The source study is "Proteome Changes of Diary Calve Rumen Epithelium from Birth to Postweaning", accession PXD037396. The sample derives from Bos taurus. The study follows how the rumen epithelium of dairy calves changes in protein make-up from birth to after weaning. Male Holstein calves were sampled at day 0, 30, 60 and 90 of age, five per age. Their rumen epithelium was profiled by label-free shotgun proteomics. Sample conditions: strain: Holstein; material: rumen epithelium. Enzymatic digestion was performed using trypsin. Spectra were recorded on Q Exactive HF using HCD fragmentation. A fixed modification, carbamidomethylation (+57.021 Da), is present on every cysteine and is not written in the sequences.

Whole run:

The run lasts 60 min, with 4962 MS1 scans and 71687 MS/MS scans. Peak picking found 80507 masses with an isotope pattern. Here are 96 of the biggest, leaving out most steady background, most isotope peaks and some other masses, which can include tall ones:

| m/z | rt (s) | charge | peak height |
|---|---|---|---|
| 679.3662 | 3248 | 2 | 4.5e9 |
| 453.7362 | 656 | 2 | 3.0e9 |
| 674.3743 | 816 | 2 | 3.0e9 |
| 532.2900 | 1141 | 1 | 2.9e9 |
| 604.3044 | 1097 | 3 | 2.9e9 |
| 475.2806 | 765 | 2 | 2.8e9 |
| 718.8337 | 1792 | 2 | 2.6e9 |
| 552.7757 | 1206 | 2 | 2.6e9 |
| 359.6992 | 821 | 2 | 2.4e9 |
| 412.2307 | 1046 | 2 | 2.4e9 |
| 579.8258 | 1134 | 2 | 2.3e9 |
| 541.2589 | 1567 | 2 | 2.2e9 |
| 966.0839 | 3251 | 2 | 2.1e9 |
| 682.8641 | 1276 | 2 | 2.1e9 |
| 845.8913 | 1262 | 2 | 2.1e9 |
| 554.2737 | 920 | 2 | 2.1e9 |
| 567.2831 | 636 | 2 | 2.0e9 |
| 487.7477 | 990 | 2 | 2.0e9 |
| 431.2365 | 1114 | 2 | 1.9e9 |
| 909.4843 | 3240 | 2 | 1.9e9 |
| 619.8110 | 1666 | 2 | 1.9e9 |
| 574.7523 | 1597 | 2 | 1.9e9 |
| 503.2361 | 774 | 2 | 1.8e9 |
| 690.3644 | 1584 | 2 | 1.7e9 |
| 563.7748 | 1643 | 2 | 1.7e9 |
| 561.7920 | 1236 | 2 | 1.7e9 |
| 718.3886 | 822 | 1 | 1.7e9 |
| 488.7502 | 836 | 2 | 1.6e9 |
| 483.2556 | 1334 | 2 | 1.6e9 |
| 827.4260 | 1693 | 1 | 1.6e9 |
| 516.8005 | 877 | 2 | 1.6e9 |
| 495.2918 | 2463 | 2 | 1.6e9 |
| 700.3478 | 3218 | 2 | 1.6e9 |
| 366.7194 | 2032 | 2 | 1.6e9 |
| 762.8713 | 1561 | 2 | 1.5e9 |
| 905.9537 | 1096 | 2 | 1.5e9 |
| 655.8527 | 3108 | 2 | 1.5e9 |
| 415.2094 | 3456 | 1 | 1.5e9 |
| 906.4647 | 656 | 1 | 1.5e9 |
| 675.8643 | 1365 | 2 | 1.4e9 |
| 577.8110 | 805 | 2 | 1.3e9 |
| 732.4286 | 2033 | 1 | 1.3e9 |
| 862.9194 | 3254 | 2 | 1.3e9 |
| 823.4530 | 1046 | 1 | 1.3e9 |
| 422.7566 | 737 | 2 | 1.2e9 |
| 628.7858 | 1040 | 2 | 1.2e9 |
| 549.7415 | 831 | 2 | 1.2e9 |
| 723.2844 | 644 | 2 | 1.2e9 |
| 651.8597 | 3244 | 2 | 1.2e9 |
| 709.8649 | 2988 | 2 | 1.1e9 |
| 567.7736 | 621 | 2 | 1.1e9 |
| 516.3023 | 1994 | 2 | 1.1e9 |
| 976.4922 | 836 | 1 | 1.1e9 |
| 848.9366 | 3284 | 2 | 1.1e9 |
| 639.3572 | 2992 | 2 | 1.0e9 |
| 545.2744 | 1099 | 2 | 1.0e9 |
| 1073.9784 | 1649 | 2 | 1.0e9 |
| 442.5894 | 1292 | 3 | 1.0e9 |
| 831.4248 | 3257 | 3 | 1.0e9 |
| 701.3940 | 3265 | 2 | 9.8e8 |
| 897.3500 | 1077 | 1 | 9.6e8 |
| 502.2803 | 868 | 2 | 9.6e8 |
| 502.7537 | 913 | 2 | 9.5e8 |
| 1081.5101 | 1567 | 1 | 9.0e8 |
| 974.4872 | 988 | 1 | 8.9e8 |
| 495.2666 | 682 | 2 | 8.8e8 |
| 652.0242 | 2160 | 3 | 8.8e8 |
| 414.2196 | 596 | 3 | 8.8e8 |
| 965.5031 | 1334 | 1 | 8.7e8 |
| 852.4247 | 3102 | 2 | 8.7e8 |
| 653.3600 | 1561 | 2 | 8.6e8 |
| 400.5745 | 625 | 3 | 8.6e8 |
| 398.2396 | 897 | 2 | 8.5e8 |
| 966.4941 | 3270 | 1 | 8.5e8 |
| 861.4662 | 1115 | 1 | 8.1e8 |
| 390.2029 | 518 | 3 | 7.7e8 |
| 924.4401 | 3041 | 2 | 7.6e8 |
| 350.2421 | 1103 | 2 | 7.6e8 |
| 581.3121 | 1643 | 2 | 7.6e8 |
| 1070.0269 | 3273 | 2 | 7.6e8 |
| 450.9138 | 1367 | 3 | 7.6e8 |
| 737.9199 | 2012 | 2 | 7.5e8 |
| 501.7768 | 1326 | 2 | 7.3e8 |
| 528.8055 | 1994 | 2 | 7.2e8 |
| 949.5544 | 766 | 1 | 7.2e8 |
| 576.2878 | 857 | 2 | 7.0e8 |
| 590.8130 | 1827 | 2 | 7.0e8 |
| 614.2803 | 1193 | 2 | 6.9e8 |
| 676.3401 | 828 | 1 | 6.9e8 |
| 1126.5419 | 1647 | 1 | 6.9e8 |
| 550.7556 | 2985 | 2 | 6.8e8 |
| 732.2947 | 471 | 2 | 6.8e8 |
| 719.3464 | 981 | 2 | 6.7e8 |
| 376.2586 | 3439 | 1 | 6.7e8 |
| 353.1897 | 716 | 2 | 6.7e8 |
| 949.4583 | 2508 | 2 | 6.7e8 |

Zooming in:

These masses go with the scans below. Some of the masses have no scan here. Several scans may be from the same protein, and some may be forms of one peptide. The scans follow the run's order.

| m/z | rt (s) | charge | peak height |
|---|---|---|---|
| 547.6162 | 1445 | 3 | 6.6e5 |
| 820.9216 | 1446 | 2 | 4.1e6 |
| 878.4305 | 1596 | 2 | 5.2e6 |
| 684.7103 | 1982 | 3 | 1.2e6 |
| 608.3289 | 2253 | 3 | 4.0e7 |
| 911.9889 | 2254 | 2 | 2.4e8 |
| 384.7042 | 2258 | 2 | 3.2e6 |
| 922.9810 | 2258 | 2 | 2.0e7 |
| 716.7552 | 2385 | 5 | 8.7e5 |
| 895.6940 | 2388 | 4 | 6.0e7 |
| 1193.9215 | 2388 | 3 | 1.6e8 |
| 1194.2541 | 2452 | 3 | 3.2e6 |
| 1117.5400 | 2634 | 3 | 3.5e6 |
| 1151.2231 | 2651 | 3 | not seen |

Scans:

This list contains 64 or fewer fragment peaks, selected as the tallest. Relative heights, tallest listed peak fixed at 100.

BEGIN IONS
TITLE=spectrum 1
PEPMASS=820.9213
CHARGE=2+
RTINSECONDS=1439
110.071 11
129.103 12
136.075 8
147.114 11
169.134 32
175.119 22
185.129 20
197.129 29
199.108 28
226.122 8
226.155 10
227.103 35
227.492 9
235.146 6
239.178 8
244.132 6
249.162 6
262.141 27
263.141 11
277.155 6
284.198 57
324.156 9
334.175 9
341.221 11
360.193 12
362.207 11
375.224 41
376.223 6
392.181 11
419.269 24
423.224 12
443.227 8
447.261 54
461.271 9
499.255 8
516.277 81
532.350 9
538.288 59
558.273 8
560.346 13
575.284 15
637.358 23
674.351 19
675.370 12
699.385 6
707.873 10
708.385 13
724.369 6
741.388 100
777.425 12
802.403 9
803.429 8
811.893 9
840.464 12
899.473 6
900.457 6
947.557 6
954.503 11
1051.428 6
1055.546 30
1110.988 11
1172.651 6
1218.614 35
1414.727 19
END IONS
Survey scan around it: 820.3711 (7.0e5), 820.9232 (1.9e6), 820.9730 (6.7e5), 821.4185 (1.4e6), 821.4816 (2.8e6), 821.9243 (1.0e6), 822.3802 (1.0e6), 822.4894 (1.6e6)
Proposed peptides: {"PEPVYTNVPQPGNTK": 0.99}
Source protein: Uncharacterized protein (LOC783113, A0A3Q1LK53)
Fragment assignments: y(1) at 147.114; y(3) at 362.207; y(5) at 516.277; y(7) at 741.388; y(8) at 840.464; y(9) at 954.503; y(10) at 1055.546; y(11) at 1218.614; y(13) at 1414.727; y(13) 2+ at 707.873; b(2) at 227.103; b(3) at 324.156; b(4) at 423.224; b(8) at 900.457; y(1)-H2O at 129.103; y(5)-NH3 at 499.255; y(7)-NH3 at 724.369; a(2) at 199.108; int. PVY at 360.193; int. PVYTN at 575.284; int. PVYTNV at 674.351; Y immonium at 136.075

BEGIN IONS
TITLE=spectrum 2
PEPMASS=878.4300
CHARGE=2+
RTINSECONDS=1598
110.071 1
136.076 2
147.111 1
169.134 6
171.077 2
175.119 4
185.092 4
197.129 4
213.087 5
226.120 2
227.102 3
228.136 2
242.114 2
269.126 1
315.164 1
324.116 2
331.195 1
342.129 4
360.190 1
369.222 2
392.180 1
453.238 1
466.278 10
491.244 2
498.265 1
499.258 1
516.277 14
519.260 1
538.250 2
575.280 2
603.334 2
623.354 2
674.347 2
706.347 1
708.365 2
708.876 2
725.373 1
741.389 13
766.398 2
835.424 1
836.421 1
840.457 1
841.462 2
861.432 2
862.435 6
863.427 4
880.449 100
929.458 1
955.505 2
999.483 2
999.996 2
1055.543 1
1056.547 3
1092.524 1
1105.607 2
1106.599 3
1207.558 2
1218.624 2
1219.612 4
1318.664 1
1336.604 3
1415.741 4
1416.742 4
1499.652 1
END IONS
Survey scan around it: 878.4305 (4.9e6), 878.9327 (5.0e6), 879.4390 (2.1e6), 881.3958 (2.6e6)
Relative to scan 1, this peptide measures about 115.02 Da heavier. Shared peaks include scan 1's y(1), y(5), y(7), y(8) and y(10). Shifted by that mass: scan 1's b(2) to 342.129 (b(3) here), b(4) to 538.250 (b(5) here).
Proposed peptides: {"DPEPVYTNVPQPGNTK": 0.99}
Source protein: Uncharacterized protein (LOC783113, A0A3Q1LK53)
Fragment assignments: y(1) at 147.111; y(5) at 516.277; y(7) at 741.389; y(8) at 840.457; y(10) at 1055.543; b(2) at 213.087; b(3) at 342.129; b(5) at 538.250; y(5)-H2O at 498.265; b(3)-H2O at 324.116; a(2) at 185.092; int. PGN at 269.126; int. TNV at 315.164; int. PVY at 360.190; int. PVYTN at 575.280; int. PVYTNV at 674.347; Y immonium at 136.076

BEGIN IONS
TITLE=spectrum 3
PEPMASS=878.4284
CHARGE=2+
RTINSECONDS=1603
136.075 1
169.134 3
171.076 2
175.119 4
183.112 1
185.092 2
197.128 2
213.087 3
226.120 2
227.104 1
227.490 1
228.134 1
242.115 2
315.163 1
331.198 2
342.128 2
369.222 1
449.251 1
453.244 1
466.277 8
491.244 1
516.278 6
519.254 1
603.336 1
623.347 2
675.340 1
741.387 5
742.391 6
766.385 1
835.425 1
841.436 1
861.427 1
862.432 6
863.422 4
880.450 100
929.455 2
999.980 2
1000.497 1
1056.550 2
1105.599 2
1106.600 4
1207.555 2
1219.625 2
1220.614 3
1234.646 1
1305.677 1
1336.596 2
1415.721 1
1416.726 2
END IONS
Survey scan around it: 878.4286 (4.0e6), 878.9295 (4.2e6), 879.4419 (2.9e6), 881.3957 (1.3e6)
The same precursor as scan 2 and at about the same time. Recurring here: scan 2's b(2), b(3), y(5) and y(7).
Proposed peptides: {"DPEPVYTNVPQPGNTK": 0.90}
Source protein: Uncharacterized protein (LOC783113, A0A3Q1LK53)
Fragment assignments: y(5) at 516.278; y(7) at 741.387; b(2) at 213.087; b(3) at 342.128; a(2) at 185.092; Y immonium at 136.075

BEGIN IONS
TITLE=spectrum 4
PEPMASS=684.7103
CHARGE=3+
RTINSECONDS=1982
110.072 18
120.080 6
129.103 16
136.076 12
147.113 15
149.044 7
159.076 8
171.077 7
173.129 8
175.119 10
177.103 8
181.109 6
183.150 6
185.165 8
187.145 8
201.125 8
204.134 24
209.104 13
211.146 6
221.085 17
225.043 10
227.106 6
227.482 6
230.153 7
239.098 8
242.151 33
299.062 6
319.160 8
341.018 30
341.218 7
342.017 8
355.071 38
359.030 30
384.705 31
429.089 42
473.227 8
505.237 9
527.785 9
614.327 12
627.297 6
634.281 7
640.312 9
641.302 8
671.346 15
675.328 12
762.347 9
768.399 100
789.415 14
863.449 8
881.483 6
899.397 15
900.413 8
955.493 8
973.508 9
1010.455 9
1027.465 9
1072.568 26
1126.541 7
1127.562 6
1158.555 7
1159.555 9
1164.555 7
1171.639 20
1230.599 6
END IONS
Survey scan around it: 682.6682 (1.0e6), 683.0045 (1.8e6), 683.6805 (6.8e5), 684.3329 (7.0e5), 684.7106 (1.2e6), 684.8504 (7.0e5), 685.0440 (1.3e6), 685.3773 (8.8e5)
Proposed peptides: {"TKVPEAYPSVVIPGPNQQK": 0.99}
Source protein: Uncharacterized protein (LOC783113, A0A3Q1LK53)
Fragment assignments: y(1) at 147.113; y(5) at 614.327; y(6) at 671.346; y(7) at 768.399; y(7) 2+ at 384.705; y(8) at 881.483; b(2) at 230.153; b(7) at 789.415; b(9) at 973.508; b(10) at 1072.568; b(11) at 1171.639; y(1)-H2O at 129.103; b(9)-H2O at 955.493; b(10)-H2O 2+ at 527.785; Y immonium at 136.076

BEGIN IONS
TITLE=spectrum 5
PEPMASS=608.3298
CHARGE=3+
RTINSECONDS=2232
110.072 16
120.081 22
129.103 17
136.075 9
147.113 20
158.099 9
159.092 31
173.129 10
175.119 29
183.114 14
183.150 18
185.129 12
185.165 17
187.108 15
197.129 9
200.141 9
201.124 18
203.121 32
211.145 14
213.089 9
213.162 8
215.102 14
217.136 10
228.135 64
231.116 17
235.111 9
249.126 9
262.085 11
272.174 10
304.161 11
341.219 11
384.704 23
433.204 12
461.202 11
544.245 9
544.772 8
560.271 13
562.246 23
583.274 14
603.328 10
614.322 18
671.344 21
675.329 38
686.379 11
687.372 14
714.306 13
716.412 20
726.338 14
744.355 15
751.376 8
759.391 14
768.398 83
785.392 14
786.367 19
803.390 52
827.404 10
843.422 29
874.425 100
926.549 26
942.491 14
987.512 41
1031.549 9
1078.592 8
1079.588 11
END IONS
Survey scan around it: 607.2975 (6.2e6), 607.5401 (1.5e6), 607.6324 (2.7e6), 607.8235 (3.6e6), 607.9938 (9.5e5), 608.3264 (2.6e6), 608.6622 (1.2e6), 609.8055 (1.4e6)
Against scan 4, the neutral mass is about 229.14 Da lighter. Shared peaks include that scan's y(1), y(5), y(6), y(7) and y(7) 2+. Moved by the same mass: scan 4's b(7) to 560.271 (b(5) here), b(9) to 744.355 (b(7) here), b(10) to 843.422 (b(8) here), b(11) to 942.491 (b(9) here).
Proposed peptides: {"VPEAYPSVVIPGPNQQK": 0.99}
Source protein: Uncharacterized protein (LOC783113, A0A3Q1LK53)
Fragment assignments: y(1) at 147.113; y(5) at 614.322; y(6) at 671.344; y(7) at 768.398; y(7) 2+ at 384.704; b(2) at 197.129; b(5) at 560.271; b(7) at 744.355; b(8) at 843.422; b(9) at 942.491; y(1)-H2O at 129.103; y(7)-NH3 at 751.376; b(7)-H2O at 726.338; int. PEAY at 461.202; Y immonium at 136.075
Further peaks fit a co-eluting peptide: AGVLAQLEEER (2+, m/z 607.82): y(1) at 175.119; b(3) at 228.135; y(2) at 304.161; b(4) at 341.219; y(3) at 433.204; y(4) at 562.246; y(5) at 675.329; y(6) at 803.390; y(7) at 874.425; y(8) at 987.512

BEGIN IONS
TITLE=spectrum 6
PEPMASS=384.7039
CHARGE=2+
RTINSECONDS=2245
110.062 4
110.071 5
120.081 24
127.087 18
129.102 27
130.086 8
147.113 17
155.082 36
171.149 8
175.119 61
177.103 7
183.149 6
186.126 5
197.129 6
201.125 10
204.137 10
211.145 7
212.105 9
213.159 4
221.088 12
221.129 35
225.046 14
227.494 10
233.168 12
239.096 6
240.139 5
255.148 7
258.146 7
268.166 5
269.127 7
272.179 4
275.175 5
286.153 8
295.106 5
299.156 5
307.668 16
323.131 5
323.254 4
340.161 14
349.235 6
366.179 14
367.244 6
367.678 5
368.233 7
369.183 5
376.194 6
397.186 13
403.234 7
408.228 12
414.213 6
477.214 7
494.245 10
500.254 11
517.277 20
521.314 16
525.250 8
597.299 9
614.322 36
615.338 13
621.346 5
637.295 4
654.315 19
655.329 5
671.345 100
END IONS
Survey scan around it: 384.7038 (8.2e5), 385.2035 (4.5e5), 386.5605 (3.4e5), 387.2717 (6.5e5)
Relative to scan 5, this peptide measures about 1054.57 Da lighter. The peaks in common include scan 5's y(1), y(5) and y(6).
Proposed peptides: {"PGPNQQK": 0.99}
Source protein: Uncharacterized protein (LOC783113, A0A3Q1LK53)
Fragment assignments: y(1) at 147.113; y(2) at 275.175; y(3) at 403.234; y(4) at 517.277; y(5) at 614.322; y(5) 2+ at 307.668; y(6) at 671.345; b(2) at 155.082; b(4) at 366.179; b(5) at 494.245; y(1)-H2O at 129.102; y(1)-NH3 at 130.086; y(2)-NH3 at 258.146; y(4)-NH3 at 500.254; y(5)-NH3 at 597.299; y(5)-NH3 2+ at 299.156; y(6)-NH3 at 654.315; b(5)-NH3 at 477.214; a(2) at 127.087; prec-NH3 2+ at 376.194; int. PN at 212.105; int. GPN at 269.127; int. PNQ at 340.161; int. GPNQ at 397.186

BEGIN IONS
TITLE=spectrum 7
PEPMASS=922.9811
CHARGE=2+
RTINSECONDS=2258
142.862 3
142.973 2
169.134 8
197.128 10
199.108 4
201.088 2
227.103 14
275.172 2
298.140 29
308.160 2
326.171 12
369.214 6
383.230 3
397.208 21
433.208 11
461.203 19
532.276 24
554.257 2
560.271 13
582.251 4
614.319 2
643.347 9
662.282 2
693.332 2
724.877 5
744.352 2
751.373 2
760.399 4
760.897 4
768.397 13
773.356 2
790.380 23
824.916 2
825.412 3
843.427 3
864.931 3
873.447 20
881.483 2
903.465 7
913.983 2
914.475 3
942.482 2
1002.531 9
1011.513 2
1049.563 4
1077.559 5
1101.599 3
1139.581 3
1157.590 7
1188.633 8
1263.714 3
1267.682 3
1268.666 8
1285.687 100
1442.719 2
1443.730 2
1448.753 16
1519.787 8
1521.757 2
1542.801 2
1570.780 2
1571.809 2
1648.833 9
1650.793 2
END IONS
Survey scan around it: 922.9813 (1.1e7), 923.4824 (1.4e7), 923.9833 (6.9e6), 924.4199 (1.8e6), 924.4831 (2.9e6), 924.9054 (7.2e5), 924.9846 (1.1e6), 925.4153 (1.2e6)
Proposed peptides: none found

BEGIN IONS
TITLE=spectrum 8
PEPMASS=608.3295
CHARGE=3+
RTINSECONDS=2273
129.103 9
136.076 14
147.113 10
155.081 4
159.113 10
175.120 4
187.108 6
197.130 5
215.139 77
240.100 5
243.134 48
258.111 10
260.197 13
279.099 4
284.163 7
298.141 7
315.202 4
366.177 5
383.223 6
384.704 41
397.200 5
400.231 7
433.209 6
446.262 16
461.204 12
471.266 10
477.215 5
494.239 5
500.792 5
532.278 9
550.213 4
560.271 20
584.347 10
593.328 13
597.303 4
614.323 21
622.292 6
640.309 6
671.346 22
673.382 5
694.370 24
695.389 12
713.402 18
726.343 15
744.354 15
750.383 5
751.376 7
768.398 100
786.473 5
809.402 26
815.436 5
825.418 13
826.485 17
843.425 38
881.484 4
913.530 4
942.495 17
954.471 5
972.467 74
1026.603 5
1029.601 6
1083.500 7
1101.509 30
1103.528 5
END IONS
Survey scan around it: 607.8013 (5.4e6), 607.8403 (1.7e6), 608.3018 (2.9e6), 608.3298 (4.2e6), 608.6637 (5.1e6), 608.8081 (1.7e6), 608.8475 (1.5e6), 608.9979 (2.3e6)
Same precursor as scan 5. Shared peaks include scan 5's b(7), b(8), b(9), y(1), y(5), y(6), y(7) and y(7) 2+.
Proposed peptides: {"VPEAYPSVVIPGPNQQK": 0.99}
Source protein: Uncharacterized protein (LOC783113, A0A3Q1LK53)
Fragment assignments: y(1) at 147.113; y(5) at 614.323; y(6) at 671.346; y(7) at 768.398; y(7) 2+ at 384.704; y(8) at 881.484; b(2) at 197.130; b(5) at 560.271; b(7) at 744.354; b(8) at 843.425; b(9) at 942.495; y(1)-H2O at 129.103; y(5)-NH3 at 597.303; y(7)-NH3 at 751.376; b(7)-H2O at 726.343; b(8)-H2O at 825.418; a(5) at 532.278; a(8) at 815.436; int. PEA at 298.141; int. PGPN at 366.177; int. PEAY at 461.204; int. PGPNQ at 494.239; int. PGPNQQ at 622.292; Y immonium at 136.076
Further peaks fit a co-eluting peptide: IEYDTFGELK (2+, m/z 607.80): b(2) at 243.134; y(2) at 260.197; y(4) at 446.262; y(5) at 593.328; y(7) at 809.402; y(8) at 972.467; y(9) at 1101.509

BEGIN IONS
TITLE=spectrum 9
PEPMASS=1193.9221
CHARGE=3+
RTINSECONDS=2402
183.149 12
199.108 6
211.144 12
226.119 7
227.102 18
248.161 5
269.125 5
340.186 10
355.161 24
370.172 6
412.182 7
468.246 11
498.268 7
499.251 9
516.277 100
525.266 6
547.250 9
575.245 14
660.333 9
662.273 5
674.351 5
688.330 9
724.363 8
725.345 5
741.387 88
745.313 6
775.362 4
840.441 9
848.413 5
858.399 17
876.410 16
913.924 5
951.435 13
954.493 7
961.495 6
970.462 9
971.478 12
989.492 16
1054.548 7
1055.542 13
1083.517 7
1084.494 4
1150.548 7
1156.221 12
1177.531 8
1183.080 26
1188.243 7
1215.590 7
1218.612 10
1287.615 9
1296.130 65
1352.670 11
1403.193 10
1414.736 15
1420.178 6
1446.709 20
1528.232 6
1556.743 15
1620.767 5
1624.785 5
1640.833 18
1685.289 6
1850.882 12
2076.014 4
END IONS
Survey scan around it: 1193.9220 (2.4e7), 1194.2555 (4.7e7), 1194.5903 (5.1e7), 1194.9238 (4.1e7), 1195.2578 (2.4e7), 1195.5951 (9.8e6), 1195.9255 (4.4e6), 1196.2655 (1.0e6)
Against scan 2, the neutral mass is about 1823.90 Da heavier. Shared peaks include that scan's y(5), y(7) and y(10).
Proposed peptides: {"IPEQGYSTLPEPCPVRDPEPVYTNVPQPGNTK": 0.95}
Source protein: Uncharacterized protein (LOC783113, A0A3Q1LK53)
Fragment assignments: y(2) at 248.161; y(5) at 516.277; y(7) at 741.387; y(9) at 954.493; y(10) at 1055.542; y(11) at 1218.612; y(13) at 1414.736; y(15) at 1640.833; y(19) 2+ at 1054.548; y(21) 2+ at 1183.080; y(23) 2+ at 1296.130; y(24) 2+ at 1352.670; y(25) 2+ at 1403.193; y(26) 2+ at 1446.709; y(27) 2+ at 1528.232; y(28) 2+ at 1556.743; y(29) 2+ at 1620.767; y(30) 2+ at 1685.289; y(31) 3+ at 1156.221; b(2) at 211.144; b(3) at 340.186; b(4) at 468.246; b(5) at 525.266; b(6) at 688.330; b(7) at 775.362; b(8) at 876.410; b(9) at 989.492; b(11) at 1215.590; b(17) 2+ at 970.462; b(19) 2+ at 1083.517; b(25) 2+ at 1420.178; y(5)-H2O at 498.268; y(5)-NH3 at 499.251; y(7)-NH3 at 724.363; y(23)-NH3 2+ at 1287.615; b(8)-H2O at 858.399; b(9)-H2O at 971.478; a(2) at 183.149; a(6) at 660.333; a(8) at 848.413; a(9) at 961.495; prec-NH3 3+ at 1188.243; int. PE-CO at 199.108; int. PQ at 226.119; int. PE at 227.102; int. PGN at 269.125; int. PEQ at 355.161; int. PGNT at 370.172; int. PEQG at 412.182; int. PEQGY at 575.245; int. PEQGYS at 662.273; int. PVYTNV at 674.351

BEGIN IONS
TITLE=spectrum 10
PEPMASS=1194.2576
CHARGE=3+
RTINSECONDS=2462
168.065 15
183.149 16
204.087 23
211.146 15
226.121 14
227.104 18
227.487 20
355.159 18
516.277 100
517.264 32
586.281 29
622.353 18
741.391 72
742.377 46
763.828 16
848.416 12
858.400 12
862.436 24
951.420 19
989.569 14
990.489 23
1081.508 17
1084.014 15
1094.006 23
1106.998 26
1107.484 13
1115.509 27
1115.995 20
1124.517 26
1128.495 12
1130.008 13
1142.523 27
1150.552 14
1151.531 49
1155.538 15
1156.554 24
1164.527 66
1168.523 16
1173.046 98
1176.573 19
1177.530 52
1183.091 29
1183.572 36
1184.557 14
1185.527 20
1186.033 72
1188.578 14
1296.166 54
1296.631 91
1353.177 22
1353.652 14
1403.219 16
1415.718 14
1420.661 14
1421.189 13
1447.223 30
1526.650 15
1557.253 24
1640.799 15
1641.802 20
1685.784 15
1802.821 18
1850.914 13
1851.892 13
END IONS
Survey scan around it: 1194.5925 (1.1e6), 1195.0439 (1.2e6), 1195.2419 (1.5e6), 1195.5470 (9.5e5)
Proposed peptides: {"IPEQGYSTLPEPCPVRDPEPVYTN(+0.98)VPQPGNTK": 0.30, "IPEQGYSTLPEPCPVRDPEPVYTNVPQ(+0.98)PGNTK": 0.05}
Source protein: Uncharacterized protein (LOC783113, A0A3Q1LK53), if the peptide is right
Fragment assignments (first sequence): y(5) at 516.277; y(7) at 741.391; y(13) at 1415.718; y(15) at 1641.802; y(21) 2+ at 1183.572; y(23) 2+ at 1296.631; y(24) 2+ at 1353.177; y(26) 2+ at 1447.223; y(28) 2+ at 1557.253; y(30) 2+ at 1685.784; y(31) 3+ at 1156.554; b(2) at 211.146; b(25) 2+ at 1420.661; b(8)-H2O at 858.400; b(21)-NH3 2+ at 1173.046; a(2) at 183.149; prec-NH3 3+ at 1188.578; int. PEQ at 355.159

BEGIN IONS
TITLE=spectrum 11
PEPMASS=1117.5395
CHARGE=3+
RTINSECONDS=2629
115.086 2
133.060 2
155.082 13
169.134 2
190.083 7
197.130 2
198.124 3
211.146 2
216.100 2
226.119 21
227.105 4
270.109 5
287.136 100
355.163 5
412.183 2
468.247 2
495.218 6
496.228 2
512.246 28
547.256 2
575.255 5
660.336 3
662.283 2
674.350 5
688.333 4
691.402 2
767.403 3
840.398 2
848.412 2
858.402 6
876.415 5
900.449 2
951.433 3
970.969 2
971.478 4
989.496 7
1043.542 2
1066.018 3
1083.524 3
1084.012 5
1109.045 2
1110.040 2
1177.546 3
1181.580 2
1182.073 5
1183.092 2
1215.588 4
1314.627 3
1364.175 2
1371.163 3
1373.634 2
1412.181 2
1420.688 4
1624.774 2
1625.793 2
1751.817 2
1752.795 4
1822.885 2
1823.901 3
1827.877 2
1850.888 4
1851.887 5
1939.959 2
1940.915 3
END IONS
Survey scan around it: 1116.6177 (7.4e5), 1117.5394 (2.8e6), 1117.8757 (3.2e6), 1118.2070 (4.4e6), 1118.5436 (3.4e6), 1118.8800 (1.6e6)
Relative to scan 9, the neutral mass is about 229.15 Da lighter. Recurring here: that scan's b(2), b(4), b(6), b(8), b(9), b(11) and b(19) 2+. Moved by the same mass: scan 9's y(5) to 287.136 (y(3) here), y(7) to 512.246 (y(5) here).
Proposed peptides: {"IPEQGYSTLPEPCPVRDPEPVYTNVPQPGN": 0.90}
Source protein: Uncharacterized protein (LOC783113, A0A3Q1LK53)
Fragment assignments: y(1) at 133.060; y(2) at 190.083; y(3) at 287.136; y(5) at 512.246; y(12) at 1314.627; b(2) at 211.146; b(4) at 468.247; b(6) at 688.333; b(8) at 876.415; b(9) at 989.496; b(11) at 1215.588; b(17) at 1939.959; b(19) 2+ at 1083.524; b(21) 2+ at 1181.580; y(3)-NH3 at 270.109; y(5)-NH3 at 495.218; b(8)-H2O at 858.402; b(9)-H2O at 971.478; a(6) at 660.336; a(8) at 848.412; int. PG at 155.082; int. PV-CO at 169.134; int. PV at 197.130; int. PQ-CO at 198.124; int. TN at 216.100; int. PQ at 226.119; int. PE at 227.105; int. PEQ at 355.163; int. PEQG at 412.183; int. PEQGYS at 662.283; int. PVYTNV at 674.350; b(21) 2+ 13C at 1182.073

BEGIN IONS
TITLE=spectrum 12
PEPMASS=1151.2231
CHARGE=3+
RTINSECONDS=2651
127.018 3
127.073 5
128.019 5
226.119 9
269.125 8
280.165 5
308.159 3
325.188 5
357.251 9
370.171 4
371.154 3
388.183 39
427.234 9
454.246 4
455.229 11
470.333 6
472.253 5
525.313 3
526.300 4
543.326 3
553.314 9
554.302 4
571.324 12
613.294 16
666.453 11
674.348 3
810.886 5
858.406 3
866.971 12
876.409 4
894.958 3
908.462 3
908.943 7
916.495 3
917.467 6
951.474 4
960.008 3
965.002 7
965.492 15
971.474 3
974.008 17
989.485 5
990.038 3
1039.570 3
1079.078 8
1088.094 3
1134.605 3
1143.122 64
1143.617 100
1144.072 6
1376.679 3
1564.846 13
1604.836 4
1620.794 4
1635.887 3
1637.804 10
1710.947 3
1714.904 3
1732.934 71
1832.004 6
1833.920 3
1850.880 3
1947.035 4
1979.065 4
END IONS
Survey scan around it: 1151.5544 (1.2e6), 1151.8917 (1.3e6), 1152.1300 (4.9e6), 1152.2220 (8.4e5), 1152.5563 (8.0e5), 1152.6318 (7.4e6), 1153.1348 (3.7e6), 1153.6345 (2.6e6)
Against scan 11, this peptide measures about 101.05 Da heavier. Recurring here: scan 11's b(8) and b(9). Moved by the same mass: that scan's y(3) to 388.183 (y(4) here), y(5) to 613.294 (y(6) here).
Proposed peptides: {"IPEQGYSTLPEPCPVRDPEPVYTNVPQPGNT": 0.60}
Source protein: Uncharacterized protein (LOC783113, A0A3Q1LK53), if the peptide is right
Fragment assignments: y(4) at 388.183; y(6) at 613.294; b(8) at 876.409; b(9) at 989.485; y(4)-H2O at 370.171; y(4)-NH3 at 371.154; b(8)-H2O at 858.406; b(9)-H2O at 971.474

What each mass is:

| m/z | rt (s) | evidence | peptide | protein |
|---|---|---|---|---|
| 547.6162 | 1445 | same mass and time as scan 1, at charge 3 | PEPVYTNVPQPGNTK | Uncharacterized protein (A0A3Q1LK53) |
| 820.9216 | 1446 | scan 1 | PEPVYTNVPQPGNTK | Uncharacterized protein (A0A3Q1LK53) |
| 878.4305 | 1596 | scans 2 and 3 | DPEPVYTNVPQPGNTK | Uncharacterized protein (A0A3Q1LK53) |
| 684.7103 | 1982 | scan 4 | TKVPEAYPSVVIPGPNQQK | Uncharacterized protein (A0A3Q1LK53) |
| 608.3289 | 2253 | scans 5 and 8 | VPEAYPSVVIPGPNQQK | Uncharacterized protein (A0A3Q1LK53) |
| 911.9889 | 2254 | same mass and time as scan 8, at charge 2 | VPEAYPSVVIPGPNQQK | Uncharacterized protein (A0A3Q1LK53) |
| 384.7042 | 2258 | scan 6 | PGPNQQK | Uncharacterized protein (A0A3Q1LK53) |
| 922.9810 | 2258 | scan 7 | unknown | - |
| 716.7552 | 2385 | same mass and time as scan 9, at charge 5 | IPEQGYSTLPEPCPVRDPEPVYTNVPQPGNTK | Uncharacterized protein (A0A3Q1LK53) |
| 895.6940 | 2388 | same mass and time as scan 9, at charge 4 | IPEQGYSTLPEPCPVRDPEPVYTNVPQPGNTK | Uncharacterized protein (A0A3Q1LK53) |
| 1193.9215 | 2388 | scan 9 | IPEQGYSTLPEPCPVRDPEPVYTNVPQPGNTK | Uncharacterized protein (A0A3Q1LK53) |
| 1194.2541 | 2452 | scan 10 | IPEQGYSTLPEPCPVRDPEPVYTN(+0.98)VPQPGNTK (only a guess) | Uncharacterized protein (A0A3Q1LK53), if the peptide is right |
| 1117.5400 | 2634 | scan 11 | IPEQGYSTLPEPCPVRDPEPVYTNVPQPGN | Uncharacterized protein (A0A3Q1LK53) |
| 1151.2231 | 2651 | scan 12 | IPEQGYSTLPEPCPVRDPEPVYTNVPQPGNT (uncertain) | Uncharacterized protein (A0A3Q1LK53), if the peptide is right |

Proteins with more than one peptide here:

- Scans 1, 2, 3, 4, 5, 6, 8, 9 and 11: 7 peptides of Uncharacterized protein (LOC783113, A0A3Q1LK53). These scans cover residues 54-102 of its 106 residues. Scans 10 and 12 may belong here too.